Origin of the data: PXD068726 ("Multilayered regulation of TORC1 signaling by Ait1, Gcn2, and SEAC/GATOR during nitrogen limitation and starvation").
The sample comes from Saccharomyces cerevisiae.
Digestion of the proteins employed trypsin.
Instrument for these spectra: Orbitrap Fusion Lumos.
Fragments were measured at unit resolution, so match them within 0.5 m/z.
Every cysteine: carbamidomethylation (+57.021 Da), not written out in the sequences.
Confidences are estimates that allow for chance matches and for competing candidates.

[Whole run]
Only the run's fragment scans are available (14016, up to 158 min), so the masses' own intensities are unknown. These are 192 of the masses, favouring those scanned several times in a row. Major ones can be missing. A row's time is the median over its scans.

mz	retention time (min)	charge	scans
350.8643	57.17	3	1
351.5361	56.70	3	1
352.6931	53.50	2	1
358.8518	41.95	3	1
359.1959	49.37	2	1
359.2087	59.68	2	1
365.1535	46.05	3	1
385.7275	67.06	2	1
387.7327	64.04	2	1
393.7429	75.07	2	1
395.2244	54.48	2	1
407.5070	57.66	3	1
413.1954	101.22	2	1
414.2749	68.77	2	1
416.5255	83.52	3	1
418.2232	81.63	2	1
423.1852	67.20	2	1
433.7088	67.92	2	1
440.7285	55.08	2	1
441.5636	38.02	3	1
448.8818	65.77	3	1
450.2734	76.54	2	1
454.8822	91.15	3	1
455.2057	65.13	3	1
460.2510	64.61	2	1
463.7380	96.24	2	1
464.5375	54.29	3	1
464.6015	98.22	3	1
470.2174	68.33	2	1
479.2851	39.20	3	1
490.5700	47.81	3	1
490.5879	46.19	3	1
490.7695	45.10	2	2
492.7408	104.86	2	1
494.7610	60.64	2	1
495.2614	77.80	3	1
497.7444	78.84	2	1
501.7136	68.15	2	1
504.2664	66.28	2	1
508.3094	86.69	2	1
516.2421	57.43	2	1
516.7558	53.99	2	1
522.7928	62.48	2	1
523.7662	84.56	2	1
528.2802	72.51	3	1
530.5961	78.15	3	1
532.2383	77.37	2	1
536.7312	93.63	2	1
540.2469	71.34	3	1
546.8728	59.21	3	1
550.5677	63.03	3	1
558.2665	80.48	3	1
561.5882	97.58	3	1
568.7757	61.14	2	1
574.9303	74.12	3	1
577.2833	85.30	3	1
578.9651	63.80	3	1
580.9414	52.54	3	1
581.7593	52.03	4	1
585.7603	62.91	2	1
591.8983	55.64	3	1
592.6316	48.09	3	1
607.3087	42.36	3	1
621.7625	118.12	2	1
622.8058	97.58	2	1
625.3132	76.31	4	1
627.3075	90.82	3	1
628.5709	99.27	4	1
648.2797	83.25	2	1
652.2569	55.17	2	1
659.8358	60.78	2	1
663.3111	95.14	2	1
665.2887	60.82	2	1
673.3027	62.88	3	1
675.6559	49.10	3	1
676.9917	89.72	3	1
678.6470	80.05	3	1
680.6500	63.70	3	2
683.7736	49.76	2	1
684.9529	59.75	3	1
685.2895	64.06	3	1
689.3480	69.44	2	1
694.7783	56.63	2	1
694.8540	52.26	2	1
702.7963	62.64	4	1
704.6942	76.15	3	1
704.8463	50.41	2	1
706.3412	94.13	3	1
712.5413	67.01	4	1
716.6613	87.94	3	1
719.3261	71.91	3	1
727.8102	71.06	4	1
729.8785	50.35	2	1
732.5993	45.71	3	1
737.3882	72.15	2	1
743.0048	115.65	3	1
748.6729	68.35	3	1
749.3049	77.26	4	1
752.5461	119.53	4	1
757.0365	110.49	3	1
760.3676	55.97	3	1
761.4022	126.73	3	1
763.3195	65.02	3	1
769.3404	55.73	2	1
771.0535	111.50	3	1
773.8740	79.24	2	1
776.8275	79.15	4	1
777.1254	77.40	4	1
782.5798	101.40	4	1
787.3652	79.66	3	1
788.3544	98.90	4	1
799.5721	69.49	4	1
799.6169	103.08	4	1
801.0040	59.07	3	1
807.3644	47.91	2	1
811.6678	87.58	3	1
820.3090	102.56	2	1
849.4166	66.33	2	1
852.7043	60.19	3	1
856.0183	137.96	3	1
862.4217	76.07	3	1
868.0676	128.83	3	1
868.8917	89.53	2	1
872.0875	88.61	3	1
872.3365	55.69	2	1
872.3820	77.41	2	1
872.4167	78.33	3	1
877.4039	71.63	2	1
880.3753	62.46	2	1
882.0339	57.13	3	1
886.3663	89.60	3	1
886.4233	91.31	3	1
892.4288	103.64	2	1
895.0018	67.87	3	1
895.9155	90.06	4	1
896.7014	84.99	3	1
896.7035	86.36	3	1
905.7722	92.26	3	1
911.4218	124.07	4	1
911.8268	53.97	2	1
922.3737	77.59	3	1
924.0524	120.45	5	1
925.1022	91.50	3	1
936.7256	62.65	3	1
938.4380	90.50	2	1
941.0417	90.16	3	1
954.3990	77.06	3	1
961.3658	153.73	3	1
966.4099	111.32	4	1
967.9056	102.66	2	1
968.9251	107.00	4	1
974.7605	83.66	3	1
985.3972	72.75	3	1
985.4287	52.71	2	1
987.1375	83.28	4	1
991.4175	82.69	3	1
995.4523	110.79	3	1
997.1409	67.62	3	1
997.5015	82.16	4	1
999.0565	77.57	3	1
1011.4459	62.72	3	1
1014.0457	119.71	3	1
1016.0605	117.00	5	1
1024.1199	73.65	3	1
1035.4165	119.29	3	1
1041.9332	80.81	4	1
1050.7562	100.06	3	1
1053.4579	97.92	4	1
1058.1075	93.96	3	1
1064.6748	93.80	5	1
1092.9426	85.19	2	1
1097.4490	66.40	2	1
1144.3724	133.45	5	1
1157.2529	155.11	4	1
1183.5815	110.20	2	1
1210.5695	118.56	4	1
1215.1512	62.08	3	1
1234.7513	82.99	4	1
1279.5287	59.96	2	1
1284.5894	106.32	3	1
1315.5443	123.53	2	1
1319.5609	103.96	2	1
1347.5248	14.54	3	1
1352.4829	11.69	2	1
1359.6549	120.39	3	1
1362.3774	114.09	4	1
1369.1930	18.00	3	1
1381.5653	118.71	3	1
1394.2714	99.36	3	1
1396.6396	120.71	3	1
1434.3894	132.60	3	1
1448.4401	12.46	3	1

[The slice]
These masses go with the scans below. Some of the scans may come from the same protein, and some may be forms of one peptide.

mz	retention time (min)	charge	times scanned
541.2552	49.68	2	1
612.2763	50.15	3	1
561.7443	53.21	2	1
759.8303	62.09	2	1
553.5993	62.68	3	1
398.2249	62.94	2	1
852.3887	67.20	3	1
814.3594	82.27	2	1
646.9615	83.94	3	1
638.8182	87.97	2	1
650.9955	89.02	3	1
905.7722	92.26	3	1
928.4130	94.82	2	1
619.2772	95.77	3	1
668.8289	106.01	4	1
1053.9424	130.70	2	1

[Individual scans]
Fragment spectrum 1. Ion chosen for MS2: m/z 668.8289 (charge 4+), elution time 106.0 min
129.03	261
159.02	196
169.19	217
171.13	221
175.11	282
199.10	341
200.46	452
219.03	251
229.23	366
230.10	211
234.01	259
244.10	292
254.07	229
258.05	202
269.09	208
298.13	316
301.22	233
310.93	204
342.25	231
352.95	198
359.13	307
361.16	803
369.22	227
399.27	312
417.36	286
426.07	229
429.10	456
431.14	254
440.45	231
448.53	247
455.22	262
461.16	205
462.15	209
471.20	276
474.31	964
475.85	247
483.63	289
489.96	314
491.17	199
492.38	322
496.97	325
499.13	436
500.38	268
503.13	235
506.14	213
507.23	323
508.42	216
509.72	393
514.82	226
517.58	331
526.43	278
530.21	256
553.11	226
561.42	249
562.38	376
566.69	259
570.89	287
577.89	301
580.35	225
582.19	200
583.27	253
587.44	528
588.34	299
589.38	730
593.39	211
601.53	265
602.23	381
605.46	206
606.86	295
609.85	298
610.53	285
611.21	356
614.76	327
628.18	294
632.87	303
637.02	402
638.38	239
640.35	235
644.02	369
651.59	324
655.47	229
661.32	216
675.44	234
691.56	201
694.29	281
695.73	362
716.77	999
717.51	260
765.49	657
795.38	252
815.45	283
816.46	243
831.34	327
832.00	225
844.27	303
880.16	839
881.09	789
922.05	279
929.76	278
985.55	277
Fragment annotation: [(175.11, "y1"), (361.16, "y3"), (474.31, "y4"), (587.44, "y5"), (795.38, "b14-H3PO4++"), (815.45, "y7"), (844.27, "b14++"), (880.16, "b15++"), (929.76, "b16++"), (985.55, "y9")]
Best hit: TQNIVTDNRHDS(ph)PEAVVEIIGER
Probability correct: 0.55
Runners-up: TQNIVT(ph)DNRHDSPEAVVEIIGER (prob. 0.20); T(ph)QNIVTDNRHDSPEAVVEIIGER (prob. 0.10)
From: E3 ubiquitin-protein ligase complex SLX5-SLX8 subunit SLX8 (SLX8, P40072)

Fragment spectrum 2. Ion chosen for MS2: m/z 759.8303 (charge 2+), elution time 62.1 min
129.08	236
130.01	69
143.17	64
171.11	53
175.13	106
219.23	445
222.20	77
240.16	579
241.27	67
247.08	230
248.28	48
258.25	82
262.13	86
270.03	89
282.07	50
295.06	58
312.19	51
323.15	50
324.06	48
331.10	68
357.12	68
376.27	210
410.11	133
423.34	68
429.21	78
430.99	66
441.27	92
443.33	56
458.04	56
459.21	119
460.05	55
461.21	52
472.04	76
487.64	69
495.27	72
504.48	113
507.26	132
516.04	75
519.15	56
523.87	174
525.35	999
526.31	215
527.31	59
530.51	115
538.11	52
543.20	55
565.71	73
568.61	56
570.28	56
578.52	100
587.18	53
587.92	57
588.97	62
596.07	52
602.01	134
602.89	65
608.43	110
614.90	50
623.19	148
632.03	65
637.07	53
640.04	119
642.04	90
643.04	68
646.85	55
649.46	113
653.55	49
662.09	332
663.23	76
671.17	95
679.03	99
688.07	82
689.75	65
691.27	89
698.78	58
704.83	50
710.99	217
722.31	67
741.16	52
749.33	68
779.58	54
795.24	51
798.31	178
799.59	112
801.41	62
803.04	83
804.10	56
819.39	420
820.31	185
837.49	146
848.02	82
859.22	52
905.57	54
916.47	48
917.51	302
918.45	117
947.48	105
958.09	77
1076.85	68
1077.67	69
Fragment annotation: [(175.13, "y1"), (219.23, "a2"), (247.08, "b2"), (262.13, "y2"), (376.27, "b3"), (429.21, "y3"), (504.48, "b4"), (525.35, "y5-H3PO4"), (623.19, "y5"), (710.99, "parent-H3PO4++"), (798.31, "b7-H3PO4"), (917.51, "y8-H3PO4")]
Best hit: FVEKPNT(ph)PPS(ph)SR
Probability correct: 0.75
Runners-up: FVEKPNT(ph)PPSS(ph)R (prob. 0.20)
From: Protein STB1 (STB1, P42845)

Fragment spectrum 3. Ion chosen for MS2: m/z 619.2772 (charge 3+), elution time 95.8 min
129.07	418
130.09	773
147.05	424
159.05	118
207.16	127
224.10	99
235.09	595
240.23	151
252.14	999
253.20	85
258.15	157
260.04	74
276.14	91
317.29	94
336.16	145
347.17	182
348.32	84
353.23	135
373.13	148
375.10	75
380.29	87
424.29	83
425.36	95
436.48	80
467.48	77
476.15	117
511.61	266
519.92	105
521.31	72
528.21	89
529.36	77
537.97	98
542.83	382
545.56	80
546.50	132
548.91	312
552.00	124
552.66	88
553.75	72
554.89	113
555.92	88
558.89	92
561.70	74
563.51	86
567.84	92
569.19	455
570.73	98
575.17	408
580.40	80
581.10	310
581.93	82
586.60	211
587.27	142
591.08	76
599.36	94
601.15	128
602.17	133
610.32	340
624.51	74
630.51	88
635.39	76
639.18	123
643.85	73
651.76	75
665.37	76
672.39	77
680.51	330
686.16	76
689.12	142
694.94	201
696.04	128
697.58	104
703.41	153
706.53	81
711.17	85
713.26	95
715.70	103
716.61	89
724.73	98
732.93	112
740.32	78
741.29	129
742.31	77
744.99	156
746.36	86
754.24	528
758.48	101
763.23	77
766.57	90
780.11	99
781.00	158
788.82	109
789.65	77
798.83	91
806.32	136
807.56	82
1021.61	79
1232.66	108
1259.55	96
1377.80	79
Fragment annotation: [(129.07, "y1-H2O"), (130.09, "y1-NH3"), (147.05, "y1"), (159.05, "imm. W"), (224.10, "a2"), (235.09, "b2-NH3"), (252.14, "b2"), (258.15, "y2-H2O"), (276.14, "y2"), (336.16, "b3-NH3"), (347.17, "y3"), (353.23, "b3"), (476.15, "y4"), (511.61, "y8++"), (521.31, "b4-H2O"), (548.91, "y13-H3PO4+++"), (570.73, "b13+++"), (586.60, "parent-H3PO4+++"), (610.32, "y10-H3PO4++"), (689.12, "b5-NH3"), (703.41, "y11-H3PO4++"), (706.53, "b11-H3PO4++"), (746.36, "b11-H2O++"), (806.32, "b13-H3PO4++"), (1021.61, "y8")]
Best hit: NHTWS(ph)EFERIEAEK
Probability correct: 0.99
Runners-up: n/a
From: Zuotin (ZUO1, P32527)

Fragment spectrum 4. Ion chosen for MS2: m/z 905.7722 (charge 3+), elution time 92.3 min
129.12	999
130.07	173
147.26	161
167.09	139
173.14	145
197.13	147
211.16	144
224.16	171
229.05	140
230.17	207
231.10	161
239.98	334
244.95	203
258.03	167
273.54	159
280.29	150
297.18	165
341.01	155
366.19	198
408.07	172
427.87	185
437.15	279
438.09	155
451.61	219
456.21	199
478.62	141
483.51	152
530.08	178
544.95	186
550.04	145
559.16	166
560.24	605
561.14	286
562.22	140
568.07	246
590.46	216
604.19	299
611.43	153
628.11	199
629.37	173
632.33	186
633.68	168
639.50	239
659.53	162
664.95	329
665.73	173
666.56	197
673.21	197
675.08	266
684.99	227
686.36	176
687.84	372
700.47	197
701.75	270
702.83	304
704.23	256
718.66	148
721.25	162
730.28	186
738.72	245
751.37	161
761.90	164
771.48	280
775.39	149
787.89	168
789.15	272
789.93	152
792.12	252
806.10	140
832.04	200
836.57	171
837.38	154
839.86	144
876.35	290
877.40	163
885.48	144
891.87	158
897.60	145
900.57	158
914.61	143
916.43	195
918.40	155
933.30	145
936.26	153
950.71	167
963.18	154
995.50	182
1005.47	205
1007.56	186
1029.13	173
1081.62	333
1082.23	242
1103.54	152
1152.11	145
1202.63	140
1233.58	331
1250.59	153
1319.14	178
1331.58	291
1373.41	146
Fragment annotation: nothing assigned
Best hit: not identified

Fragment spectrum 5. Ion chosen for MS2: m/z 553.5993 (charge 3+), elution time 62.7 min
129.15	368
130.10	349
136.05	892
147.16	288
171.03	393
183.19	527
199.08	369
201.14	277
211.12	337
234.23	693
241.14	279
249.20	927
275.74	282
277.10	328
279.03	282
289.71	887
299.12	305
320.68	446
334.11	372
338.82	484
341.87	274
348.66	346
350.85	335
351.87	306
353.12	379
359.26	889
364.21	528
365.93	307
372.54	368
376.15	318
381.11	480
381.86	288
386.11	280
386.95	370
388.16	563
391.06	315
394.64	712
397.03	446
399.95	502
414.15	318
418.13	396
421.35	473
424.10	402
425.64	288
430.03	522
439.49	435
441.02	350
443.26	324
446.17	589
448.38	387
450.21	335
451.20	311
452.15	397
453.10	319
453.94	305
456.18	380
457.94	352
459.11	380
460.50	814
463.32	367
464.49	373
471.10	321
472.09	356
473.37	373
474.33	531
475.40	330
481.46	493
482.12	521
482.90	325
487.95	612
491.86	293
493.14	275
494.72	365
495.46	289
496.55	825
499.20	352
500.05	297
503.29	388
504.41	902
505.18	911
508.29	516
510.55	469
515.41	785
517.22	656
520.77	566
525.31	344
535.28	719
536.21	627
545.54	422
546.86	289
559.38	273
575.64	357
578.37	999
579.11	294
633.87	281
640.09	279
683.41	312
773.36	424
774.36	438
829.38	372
Fragment annotation: [(129.15, "a1 or y1-H2O"), (136.05, "imm. Y"), (147.16, "y1"), (234.23, "y2"), (353.12, "a3"), (381.11, "b3"), (397.03, "y3"), (517.22, "b8++"), (525.31, "y4"), (640.09, "y10++"), (773.36, "y6 or b6")]
Best hit: RSHS(ph)QPIFTQYSK
Probability correct: 0.90
Runners-up: RS(ph)HSQPIFTQYSK (prob. 0.10)
From: Tyrosine-protein phosphatase 3 (PTP3, P40048)

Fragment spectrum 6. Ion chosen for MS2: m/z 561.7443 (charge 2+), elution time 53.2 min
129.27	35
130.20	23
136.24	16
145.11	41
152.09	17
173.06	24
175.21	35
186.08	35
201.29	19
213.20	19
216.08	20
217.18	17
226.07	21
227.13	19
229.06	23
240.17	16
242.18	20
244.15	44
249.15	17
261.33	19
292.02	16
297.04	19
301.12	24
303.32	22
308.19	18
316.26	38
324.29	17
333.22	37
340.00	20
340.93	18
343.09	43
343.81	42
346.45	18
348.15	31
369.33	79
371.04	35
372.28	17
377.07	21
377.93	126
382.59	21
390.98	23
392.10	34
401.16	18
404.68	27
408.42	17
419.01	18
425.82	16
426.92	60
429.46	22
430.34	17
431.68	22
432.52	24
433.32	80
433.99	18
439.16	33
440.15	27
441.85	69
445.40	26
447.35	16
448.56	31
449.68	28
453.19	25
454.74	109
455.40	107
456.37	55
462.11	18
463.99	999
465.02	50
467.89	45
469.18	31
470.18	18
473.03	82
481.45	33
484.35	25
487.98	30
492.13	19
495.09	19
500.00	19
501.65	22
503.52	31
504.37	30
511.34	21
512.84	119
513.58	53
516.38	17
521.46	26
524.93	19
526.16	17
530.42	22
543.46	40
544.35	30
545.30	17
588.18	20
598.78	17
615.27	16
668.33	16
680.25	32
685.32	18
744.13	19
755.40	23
Fragment annotation: [(377.07, "y3"), (512.84, "parent-H3PO4++")]
Best hit: QSYLSS(ph)TEK
Probability correct: 0.20
Runners-up: DGKFMATGS(ph)K with an M+1 precursor (prob. 0.20); QSY(ph)LSSTEK (prob. 0.15); QSYLS(ph)STEK (prob. 0.05); another sequence or form (prob. 0.40)
From: Zinc finger protein YGR067C (YGR067C, P53243), if the peptide is right

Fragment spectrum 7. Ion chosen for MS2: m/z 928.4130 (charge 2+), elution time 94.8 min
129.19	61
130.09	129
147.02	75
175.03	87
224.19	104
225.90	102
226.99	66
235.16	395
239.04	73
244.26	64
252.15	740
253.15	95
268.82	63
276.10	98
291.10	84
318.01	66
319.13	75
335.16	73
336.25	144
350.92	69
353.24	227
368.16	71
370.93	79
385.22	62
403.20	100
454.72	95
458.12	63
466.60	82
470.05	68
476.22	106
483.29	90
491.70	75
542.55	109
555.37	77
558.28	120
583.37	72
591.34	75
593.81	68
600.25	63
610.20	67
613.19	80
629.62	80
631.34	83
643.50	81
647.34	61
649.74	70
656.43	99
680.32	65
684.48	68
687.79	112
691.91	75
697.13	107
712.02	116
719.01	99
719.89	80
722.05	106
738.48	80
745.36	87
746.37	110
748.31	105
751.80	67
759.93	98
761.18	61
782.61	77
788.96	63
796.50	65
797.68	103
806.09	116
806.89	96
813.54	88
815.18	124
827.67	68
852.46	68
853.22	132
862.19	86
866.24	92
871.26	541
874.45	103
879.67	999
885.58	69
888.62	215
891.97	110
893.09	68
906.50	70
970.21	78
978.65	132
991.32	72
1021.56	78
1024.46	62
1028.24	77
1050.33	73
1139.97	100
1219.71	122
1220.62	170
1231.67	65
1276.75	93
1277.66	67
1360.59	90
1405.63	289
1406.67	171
The same neutral mass as scan 3, in a different charge state. The peaks in common include scan 3's b2, b3, y1, y2, y4 and y8.
Fragment annotation: [(129.19, "y1-H2O"), (130.09, "y1-NH3"), (147.02, "y1"), (224.19, "a2"), (235.16, "b2-NH3"), (252.15, "b2"), (276.10, "y2"), (335.16, "b3-H2O"), (336.25, "b3-NH3"), (353.24, "b3"), (476.22, "y4"), (745.36, "y6"), (871.26, "y13++"), (874.45, "y7"), (879.67, "parent-H3PO4++"), (1021.56, "y8"), (1219.71, "y10-H3PO4"), (1405.63, "y11-H3PO4"), (1406.67, "y11-H3PO4 13C")]
Best hit: NHTWS(ph)EFERIEAEK
Probability correct: 0.95
Runners-up: n/a
From: Zuotin (ZUO1, P32527)

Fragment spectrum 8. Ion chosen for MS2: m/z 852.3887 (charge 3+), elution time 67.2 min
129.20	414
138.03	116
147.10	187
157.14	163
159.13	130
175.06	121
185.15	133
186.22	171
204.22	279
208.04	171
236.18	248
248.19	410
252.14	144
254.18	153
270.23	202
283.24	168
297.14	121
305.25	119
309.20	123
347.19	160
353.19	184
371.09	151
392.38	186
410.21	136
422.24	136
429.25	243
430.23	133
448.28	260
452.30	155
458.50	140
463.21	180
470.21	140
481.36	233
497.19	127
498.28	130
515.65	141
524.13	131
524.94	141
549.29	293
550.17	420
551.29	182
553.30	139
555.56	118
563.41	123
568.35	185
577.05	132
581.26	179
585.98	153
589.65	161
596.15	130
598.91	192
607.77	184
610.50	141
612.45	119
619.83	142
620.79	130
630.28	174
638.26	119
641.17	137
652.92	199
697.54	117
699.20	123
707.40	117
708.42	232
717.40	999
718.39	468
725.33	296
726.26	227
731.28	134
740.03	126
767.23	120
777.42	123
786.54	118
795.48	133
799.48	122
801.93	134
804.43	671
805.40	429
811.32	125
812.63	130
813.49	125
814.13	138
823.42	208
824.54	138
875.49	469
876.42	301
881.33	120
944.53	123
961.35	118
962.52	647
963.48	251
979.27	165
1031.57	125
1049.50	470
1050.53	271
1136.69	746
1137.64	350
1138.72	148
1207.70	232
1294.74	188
Fragment annotation: [(129.20, "y1-H2O"), (147.10, "y1"), (248.19, "y2"), (347.19, "y3"), (429.25, "b4"), (448.28, "y4"), (498.28, "b5-H3PO4"), (549.29, "y5"), (596.15, "b5"), (717.40, "y7"), (718.39, "y7 13C"), (740.03, "y16++"), (804.43, "y8"), (805.40, "y8 13C"), (823.42, "b7 or y17++"), (875.49, "y9"), (944.53, "y10-H2O"), (962.52, "y10"), (963.48, "y10 13C"), (1031.57, "y11-H2O"), (1049.50, "y11"), (1050.53, "y11 13C"), (1136.69, "y12"), (1137.64, "y12 13C"), (1207.70, "y13"), (1294.74, "y14")]
Best hit: DGKKS(ph)NLSS(ph)PSSASSSASPATTVTK
Probability correct: 0.35
Runners-up: DGKKSNLS(ph)S(ph)PSSASSSASPATTVTK (prob. 0.30); DGKKS(ph)NLS(ph)SPSSASSSASPATTVTK (prob. 0.10); DGKKSNLSS(ph)PS(ph)SASSSASPATTVTK (prob. 0.05); another sequence or form (prob. 0.20)
From: Post-transcriptional regulator MKT1 (MKT1, P40850)

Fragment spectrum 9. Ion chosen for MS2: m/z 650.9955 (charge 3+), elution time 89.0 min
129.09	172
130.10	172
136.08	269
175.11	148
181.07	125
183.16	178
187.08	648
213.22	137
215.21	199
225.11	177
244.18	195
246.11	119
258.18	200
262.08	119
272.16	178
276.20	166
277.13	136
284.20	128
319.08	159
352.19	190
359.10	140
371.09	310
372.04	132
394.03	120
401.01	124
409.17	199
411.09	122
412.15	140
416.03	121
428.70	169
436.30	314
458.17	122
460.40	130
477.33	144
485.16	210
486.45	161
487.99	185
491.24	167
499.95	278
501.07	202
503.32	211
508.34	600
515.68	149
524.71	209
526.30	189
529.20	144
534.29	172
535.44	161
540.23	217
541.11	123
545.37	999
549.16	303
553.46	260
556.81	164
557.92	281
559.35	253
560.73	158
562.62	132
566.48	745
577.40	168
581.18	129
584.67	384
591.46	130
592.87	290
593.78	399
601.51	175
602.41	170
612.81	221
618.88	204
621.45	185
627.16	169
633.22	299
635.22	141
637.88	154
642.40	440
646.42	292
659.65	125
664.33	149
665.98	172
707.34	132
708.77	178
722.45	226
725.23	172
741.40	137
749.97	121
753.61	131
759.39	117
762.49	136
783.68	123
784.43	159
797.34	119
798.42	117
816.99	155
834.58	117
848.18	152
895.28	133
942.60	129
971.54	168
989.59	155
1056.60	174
Fragment annotation: [(136.08, "imm. Y"), (175.11, "y1"), (244.18, "b2"), (272.16, "y2"), (371.09, "y3"), (411.09, "b3"), (499.95, "b10-H3PO4++"), (508.34, "y4"), (549.16, "b10++"), (566.48, "y16-H3PO4+++"), (584.67, "b11++"), (621.45, "y5"), (665.98, "b12++"), (707.34, "b6-H2O"), (722.45, "b13++"), (725.23, "b6"), (784.43, "y6"), (942.60, "y8"), (1056.60, "y9")]
Best hit: RSS(ph)LNSLGNSAYLHVPR
Probability correct: 0.60
Runners-up: RS(ph)SLNSLGNSAYLHVPR (prob. 0.25); RSSLNS(ph)LGNSAYLHVPR (prob. 0.10)
From: Cell division control protein 25 (CDC25, P04821)

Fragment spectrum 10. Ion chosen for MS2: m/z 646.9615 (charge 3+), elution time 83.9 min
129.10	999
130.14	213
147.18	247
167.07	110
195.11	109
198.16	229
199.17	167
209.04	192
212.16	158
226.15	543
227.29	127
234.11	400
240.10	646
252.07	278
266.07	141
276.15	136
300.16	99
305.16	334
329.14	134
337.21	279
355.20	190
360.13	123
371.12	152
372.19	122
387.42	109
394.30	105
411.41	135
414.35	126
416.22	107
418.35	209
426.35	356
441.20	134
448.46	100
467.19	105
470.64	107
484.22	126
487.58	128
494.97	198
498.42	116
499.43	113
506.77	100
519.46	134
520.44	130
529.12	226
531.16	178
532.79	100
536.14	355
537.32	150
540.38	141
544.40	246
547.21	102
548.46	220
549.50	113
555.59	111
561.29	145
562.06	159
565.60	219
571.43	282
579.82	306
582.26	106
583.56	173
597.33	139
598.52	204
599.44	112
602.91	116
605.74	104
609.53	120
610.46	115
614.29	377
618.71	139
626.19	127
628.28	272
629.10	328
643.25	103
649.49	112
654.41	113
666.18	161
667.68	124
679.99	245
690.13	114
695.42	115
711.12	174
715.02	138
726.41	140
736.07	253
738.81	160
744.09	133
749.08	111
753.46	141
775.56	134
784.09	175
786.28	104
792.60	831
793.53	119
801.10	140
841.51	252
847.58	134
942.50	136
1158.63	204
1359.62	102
Fragment annotation: [(129.10, "y1-H2O"), (147.18, "y1"), (234.11, "y2"), (240.10, "b2-H3PO4"), (305.16, "y3"), (337.21, "b3-H3PO4"), (418.35, "y4"), (519.46, "b9-H3PO4++"), (531.16, "y9++"), (547.21, "y5"), (579.82, "y10++"), (614.29, "parent-H3PO4+++"), (792.60, "y14-H2O++"), (1158.63, "y10")]
Best hit: (ac)-S(ph)QPQMSPEKEQELASK
Probability correct: 0.60
Runners-up: (ac)-SQPQMS(ph)PEKEQELASK (prob. 0.40)
From: Protein STB1 (STB1, P42845)

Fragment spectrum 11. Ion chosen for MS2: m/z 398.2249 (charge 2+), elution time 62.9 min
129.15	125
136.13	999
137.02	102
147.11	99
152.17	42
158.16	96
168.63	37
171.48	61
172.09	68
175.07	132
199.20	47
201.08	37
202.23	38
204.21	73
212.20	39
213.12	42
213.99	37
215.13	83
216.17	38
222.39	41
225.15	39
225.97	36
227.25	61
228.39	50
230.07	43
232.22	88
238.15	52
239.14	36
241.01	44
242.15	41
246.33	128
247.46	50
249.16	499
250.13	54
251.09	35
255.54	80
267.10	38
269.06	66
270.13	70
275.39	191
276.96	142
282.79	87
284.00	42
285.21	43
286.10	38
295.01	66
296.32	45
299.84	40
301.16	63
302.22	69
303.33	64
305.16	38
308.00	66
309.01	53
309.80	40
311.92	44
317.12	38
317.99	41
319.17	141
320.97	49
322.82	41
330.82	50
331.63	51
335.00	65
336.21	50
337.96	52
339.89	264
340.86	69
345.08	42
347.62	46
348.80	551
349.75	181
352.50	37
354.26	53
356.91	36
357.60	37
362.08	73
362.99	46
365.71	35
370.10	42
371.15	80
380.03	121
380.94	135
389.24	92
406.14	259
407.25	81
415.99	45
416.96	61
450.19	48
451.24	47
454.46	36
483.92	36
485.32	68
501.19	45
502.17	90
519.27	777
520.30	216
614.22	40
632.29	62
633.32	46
Fragment annotation: [(175.07, "y1"), (215.13, "y2-NH3"), (232.22, "y2"), (249.16, "a2"), (319.17, "y3"), (389.24, "parent-H2O++"), (406.14, "y4"), (407.25, "y4 13C"), (519.27, "y5"), (520.30, "y5 13C")]
Best hit: YLLSSGR
Probability correct: 0.95
Runners-up: n/a
From: Adenosylhomocysteinase (SAH1, P39954)

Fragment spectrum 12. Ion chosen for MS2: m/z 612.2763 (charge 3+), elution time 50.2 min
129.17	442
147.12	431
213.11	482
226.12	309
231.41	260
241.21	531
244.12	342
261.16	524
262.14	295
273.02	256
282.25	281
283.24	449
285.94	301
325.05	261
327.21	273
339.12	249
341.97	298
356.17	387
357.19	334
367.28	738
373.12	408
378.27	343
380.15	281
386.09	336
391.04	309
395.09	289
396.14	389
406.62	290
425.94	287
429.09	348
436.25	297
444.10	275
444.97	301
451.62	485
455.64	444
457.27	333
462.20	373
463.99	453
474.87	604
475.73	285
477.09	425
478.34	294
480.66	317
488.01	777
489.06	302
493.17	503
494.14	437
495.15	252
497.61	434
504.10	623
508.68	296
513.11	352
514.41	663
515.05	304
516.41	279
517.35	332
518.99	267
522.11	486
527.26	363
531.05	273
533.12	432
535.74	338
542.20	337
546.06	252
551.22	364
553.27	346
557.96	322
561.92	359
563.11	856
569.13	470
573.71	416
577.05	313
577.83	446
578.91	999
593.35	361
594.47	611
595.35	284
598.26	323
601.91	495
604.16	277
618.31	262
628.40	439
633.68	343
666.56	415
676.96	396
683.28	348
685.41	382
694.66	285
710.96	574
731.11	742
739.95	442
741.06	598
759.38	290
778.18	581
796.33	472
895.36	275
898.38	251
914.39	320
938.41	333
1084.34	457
Fragment annotation: [(147.12, "y1"), (261.16, "y2"), (406.62, "y6++"), (527.26, "y4"), (542.20, "y9++"), (577.05, "b11++"), (577.83, "y10++"), (628.40, "y11++"), (676.96, "y12++"), (683.28, "y5"), (895.36, "y7-H2O")]
Best hit: EEGS(ph)PTAGITERHENK
Probability correct: 0.98
Runners-up: n/a
From: Diacylglycerol O-acyltransferase 1 (DGA1, Q08650)

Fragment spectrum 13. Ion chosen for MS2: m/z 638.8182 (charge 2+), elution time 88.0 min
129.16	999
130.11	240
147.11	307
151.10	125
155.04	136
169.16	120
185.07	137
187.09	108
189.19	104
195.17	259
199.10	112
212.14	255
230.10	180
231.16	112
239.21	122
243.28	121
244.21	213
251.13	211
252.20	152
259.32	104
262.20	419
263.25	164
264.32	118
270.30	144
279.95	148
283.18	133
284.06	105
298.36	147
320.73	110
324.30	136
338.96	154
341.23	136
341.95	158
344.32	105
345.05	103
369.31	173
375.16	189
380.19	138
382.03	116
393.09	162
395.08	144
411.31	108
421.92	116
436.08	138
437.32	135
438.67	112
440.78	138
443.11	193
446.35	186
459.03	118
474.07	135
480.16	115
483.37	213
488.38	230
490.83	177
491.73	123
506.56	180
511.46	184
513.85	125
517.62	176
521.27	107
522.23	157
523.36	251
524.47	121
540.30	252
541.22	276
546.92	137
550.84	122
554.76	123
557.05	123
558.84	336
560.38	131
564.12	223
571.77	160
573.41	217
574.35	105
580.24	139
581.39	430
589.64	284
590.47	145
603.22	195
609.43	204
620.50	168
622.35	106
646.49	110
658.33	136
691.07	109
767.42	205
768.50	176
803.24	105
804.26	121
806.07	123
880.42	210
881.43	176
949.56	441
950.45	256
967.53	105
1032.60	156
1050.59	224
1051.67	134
Fragment annotation: [(129.16, "y1-H2O"), (147.11, "y1"), (212.14, "b2-H2O"), (230.10, "b2"), (262.20, "y2"), (375.16, "y3"), (380.19, "b3-NH3"), (483.37, "b5-H3PO4"), (522.23, "y4"), (581.39, "b5"), (609.43, "y5"), (767.42, "y7"), (880.42, "y8"), (949.56, "y9-H3PO4"), (950.45, "y9-H3PO4 13C"), (1032.60, "b10-H3PO4"), (1050.59, "y10-H3PO4"), (1051.67, "y10-H3PO4 13C")]
Best hit: KTS(ph)LASSFLDK
Probability correct: 0.65
Runners-up: KT(ph)SLASSFLDK (prob. 0.30)
From: Increased copper sensitivity protein 2 (ICS2, P38284)

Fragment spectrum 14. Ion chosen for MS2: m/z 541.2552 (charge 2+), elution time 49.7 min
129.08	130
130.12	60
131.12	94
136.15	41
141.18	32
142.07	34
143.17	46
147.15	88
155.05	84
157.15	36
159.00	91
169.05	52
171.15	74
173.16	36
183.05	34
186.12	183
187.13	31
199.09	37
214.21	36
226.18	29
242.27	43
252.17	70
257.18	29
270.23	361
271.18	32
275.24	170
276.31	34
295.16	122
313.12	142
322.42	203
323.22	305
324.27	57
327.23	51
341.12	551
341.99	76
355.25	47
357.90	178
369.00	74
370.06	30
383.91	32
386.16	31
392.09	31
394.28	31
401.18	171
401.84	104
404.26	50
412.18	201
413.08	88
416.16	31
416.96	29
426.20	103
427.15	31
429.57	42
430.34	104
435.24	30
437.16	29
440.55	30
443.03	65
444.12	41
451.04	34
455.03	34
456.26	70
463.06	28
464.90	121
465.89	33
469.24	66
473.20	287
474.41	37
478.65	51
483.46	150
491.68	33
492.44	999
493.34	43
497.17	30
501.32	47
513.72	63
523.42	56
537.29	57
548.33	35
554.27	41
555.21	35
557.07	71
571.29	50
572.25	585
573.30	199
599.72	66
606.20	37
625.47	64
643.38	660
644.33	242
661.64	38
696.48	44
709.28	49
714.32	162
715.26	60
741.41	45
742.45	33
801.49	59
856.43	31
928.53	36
Fragment annotation: [(129.08, "y1-H2O"), (147.15, "y1"), (155.05, "a2"), (183.05, "b2"), (252.17, "b3-H2O"), (270.23, "b3"), (275.24, "y2"), (313.12, "a4"), (322.42, "y6-H3PO4++"), (323.22, "b4-H2O"), (341.12, "b4"), (357.90, "y7-H3PO4++"), (394.28, "b5-H2O"), (404.26, "y3"), (412.18, "b5"), (473.20, "y4-H3PO4"), (492.44, "parent-H3PO4++"), (554.27, "y4-NH3"), (571.29, "y4"), (572.25, "y5-H3PO4"), (573.30, "y5-H3PO4 13C"), (643.38, "y6-H3PO4"), (644.33, "y6-H3PO4 13C"), (709.28, "b8-H3PO4"), (714.32, "y7-H3PO4"), (715.26, "y7-H3PO4 13C"), (741.41, "y6"), (801.49, "y8-H3PO4")]
Best hit: (pyro)-QASAAVS(ph)EKK
Probability correct: 0.99
Runners-up: n/a
From: Protein ZEO1 (ZEO1, Q08245)

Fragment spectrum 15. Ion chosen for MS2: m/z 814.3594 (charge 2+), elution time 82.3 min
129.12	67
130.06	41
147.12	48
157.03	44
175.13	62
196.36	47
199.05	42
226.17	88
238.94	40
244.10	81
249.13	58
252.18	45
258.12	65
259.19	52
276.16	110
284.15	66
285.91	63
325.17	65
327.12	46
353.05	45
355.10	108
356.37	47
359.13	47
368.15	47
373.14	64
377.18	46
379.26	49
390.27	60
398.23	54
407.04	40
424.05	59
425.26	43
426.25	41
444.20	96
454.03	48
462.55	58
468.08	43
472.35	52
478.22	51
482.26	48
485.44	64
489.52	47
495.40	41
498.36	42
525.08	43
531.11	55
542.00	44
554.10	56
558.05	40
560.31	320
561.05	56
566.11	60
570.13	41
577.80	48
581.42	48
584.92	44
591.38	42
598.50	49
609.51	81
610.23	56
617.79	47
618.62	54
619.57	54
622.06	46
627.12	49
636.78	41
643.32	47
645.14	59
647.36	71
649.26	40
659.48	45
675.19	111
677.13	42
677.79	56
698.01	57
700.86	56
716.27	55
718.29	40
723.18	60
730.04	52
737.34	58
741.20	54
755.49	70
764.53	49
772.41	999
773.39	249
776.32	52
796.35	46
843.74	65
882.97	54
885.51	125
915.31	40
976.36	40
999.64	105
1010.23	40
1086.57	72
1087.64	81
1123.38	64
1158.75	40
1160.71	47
Fragment annotation: [(157.03, "b2-H3PO4"), (175.13, "y1"), (258.12, "y2-H2O"), (276.16, "y2"), (373.14, "b4-H3PO4"), (390.27, "y3"), (444.20, "b5-H3PO4"), (560.31, "y5"), (675.19, "y6"), (772.41, "y7"), (773.39, "y7 13C"), (885.51, "y8"), (999.64, "y9"), (1086.57, "y10")]
Best hit: SS(ph)ESASNIPDAVNTR
Probability correct: 0.45
Runners-up: S(ph)SESASNIPDAVNTR (prob. 0.40); SSES(ph)ASNIPDAVNTR (prob. 0.15)
From: Protein PXR1 (PXR1, P53335)

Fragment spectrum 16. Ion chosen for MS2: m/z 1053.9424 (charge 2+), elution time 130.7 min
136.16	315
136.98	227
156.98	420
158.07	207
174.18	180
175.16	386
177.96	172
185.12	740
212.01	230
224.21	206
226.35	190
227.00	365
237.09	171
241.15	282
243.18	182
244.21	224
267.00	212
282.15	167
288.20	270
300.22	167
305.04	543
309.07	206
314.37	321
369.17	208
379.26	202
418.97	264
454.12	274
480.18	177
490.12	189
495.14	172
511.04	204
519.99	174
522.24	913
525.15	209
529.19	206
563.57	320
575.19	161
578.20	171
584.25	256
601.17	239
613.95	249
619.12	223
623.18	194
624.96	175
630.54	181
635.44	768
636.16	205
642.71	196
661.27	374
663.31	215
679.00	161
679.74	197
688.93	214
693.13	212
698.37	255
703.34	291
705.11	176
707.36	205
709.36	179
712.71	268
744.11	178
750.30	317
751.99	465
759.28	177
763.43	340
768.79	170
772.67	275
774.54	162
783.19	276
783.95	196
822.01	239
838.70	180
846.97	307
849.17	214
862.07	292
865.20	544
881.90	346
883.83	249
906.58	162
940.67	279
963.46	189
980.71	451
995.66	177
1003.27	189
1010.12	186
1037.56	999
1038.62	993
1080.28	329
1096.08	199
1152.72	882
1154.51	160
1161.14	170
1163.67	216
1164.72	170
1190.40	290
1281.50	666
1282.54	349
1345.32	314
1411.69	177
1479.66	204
Fragment annotation: [(156.98, "a2 or y1-H2O"), (175.16, "y1"), (185.12, "b2"), (314.37, "b3"), (522.24, "y4"), (529.19, "b5"), (635.44, "y5"), (750.30, "y6"), (865.20, "y7"), (963.46, "y8-NH3"), (980.71, "y8"), (1037.56, "y9"), (1152.72, "y10"), (1281.50, "y11"), (1282.54, "y11 13C"), (1479.66, "y13-H3PO4")]
Best hit: ALENTS(ph)EEDGDDDLSLFR with an M+1 precursor
Probability correct: 0.95
Runners-up: ALENT(ph)SEEDGDDDLSLFR with an M+1 precursor (prob. 0.05)
From: E3 ubiquitin-protein ligase complex SLX5-SLX8 subunit SLX8 (SLX8, P40072)

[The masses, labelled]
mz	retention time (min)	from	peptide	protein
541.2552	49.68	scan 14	(pyro)-QASAAVS(ph)EKK	ZEO1
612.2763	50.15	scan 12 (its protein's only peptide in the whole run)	EEGS(ph)PTAGITERHENK	DGA1 (rests on one peptide)
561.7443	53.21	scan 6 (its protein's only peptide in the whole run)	QSYLSS(ph)TEK (only a guess)	YGR067C, if the peptide is right (rests on one peptide)
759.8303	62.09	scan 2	FVEKPNT(ph)PPS(ph)SR (site uncertain)	STB1
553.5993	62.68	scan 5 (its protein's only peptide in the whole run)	RSHS(ph)QPIFTQYSK (site uncertain)	PTP3 (rests on one peptide)
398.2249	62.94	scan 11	YLLSSGR	SAH1
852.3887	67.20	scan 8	DGKKS(ph)NLSS(ph)PSSASSSASPATTVTK (site uncertain)	MKT1
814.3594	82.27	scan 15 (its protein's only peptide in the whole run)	SS(ph)ESASNIPDAVNTR (site uncertain)	PXR1 (rests on one peptide)
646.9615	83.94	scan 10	(ac)-S(ph)QPQMSPEKEQELASK (site uncertain)	STB1
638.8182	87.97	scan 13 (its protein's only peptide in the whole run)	KTS(ph)LASSFLDK (site uncertain)	ICS2 (rests on one peptide)
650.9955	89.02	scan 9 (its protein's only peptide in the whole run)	RSS(ph)LNSLGNSAYLHVPR (site uncertain)	CDC25 (rests on one peptide)
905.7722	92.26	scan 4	no label	-
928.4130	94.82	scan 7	NHTWS(ph)EFERIEAEK	ZUO1
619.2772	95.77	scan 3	NHTWS(ph)EFERIEAEK	ZUO1
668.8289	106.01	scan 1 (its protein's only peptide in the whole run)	TQNIVTDNRHDS(ph)PEAVVEIIGER (site uncertain)	SLX8 (rests on one peptide)
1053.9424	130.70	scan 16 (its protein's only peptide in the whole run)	ALENTS(ph)EEDGDDDLSLFR with an M+1 precursor (site uncertain)	SLX8 (rests on one peptide)

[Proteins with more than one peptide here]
- Scans 1 and 16: 2 peptides of E3 ubiquitin-protein ligase complex SLX5-SLX8 subunit SLX8 (SLX8, P40072). These scans cover residues 39-79 of its 274 residues.
- Scans 2 and 10: 2 peptides of Protein STB1 (STB1, P42845). These scans cover residues 2-17 and 93-104 of its 420 residues.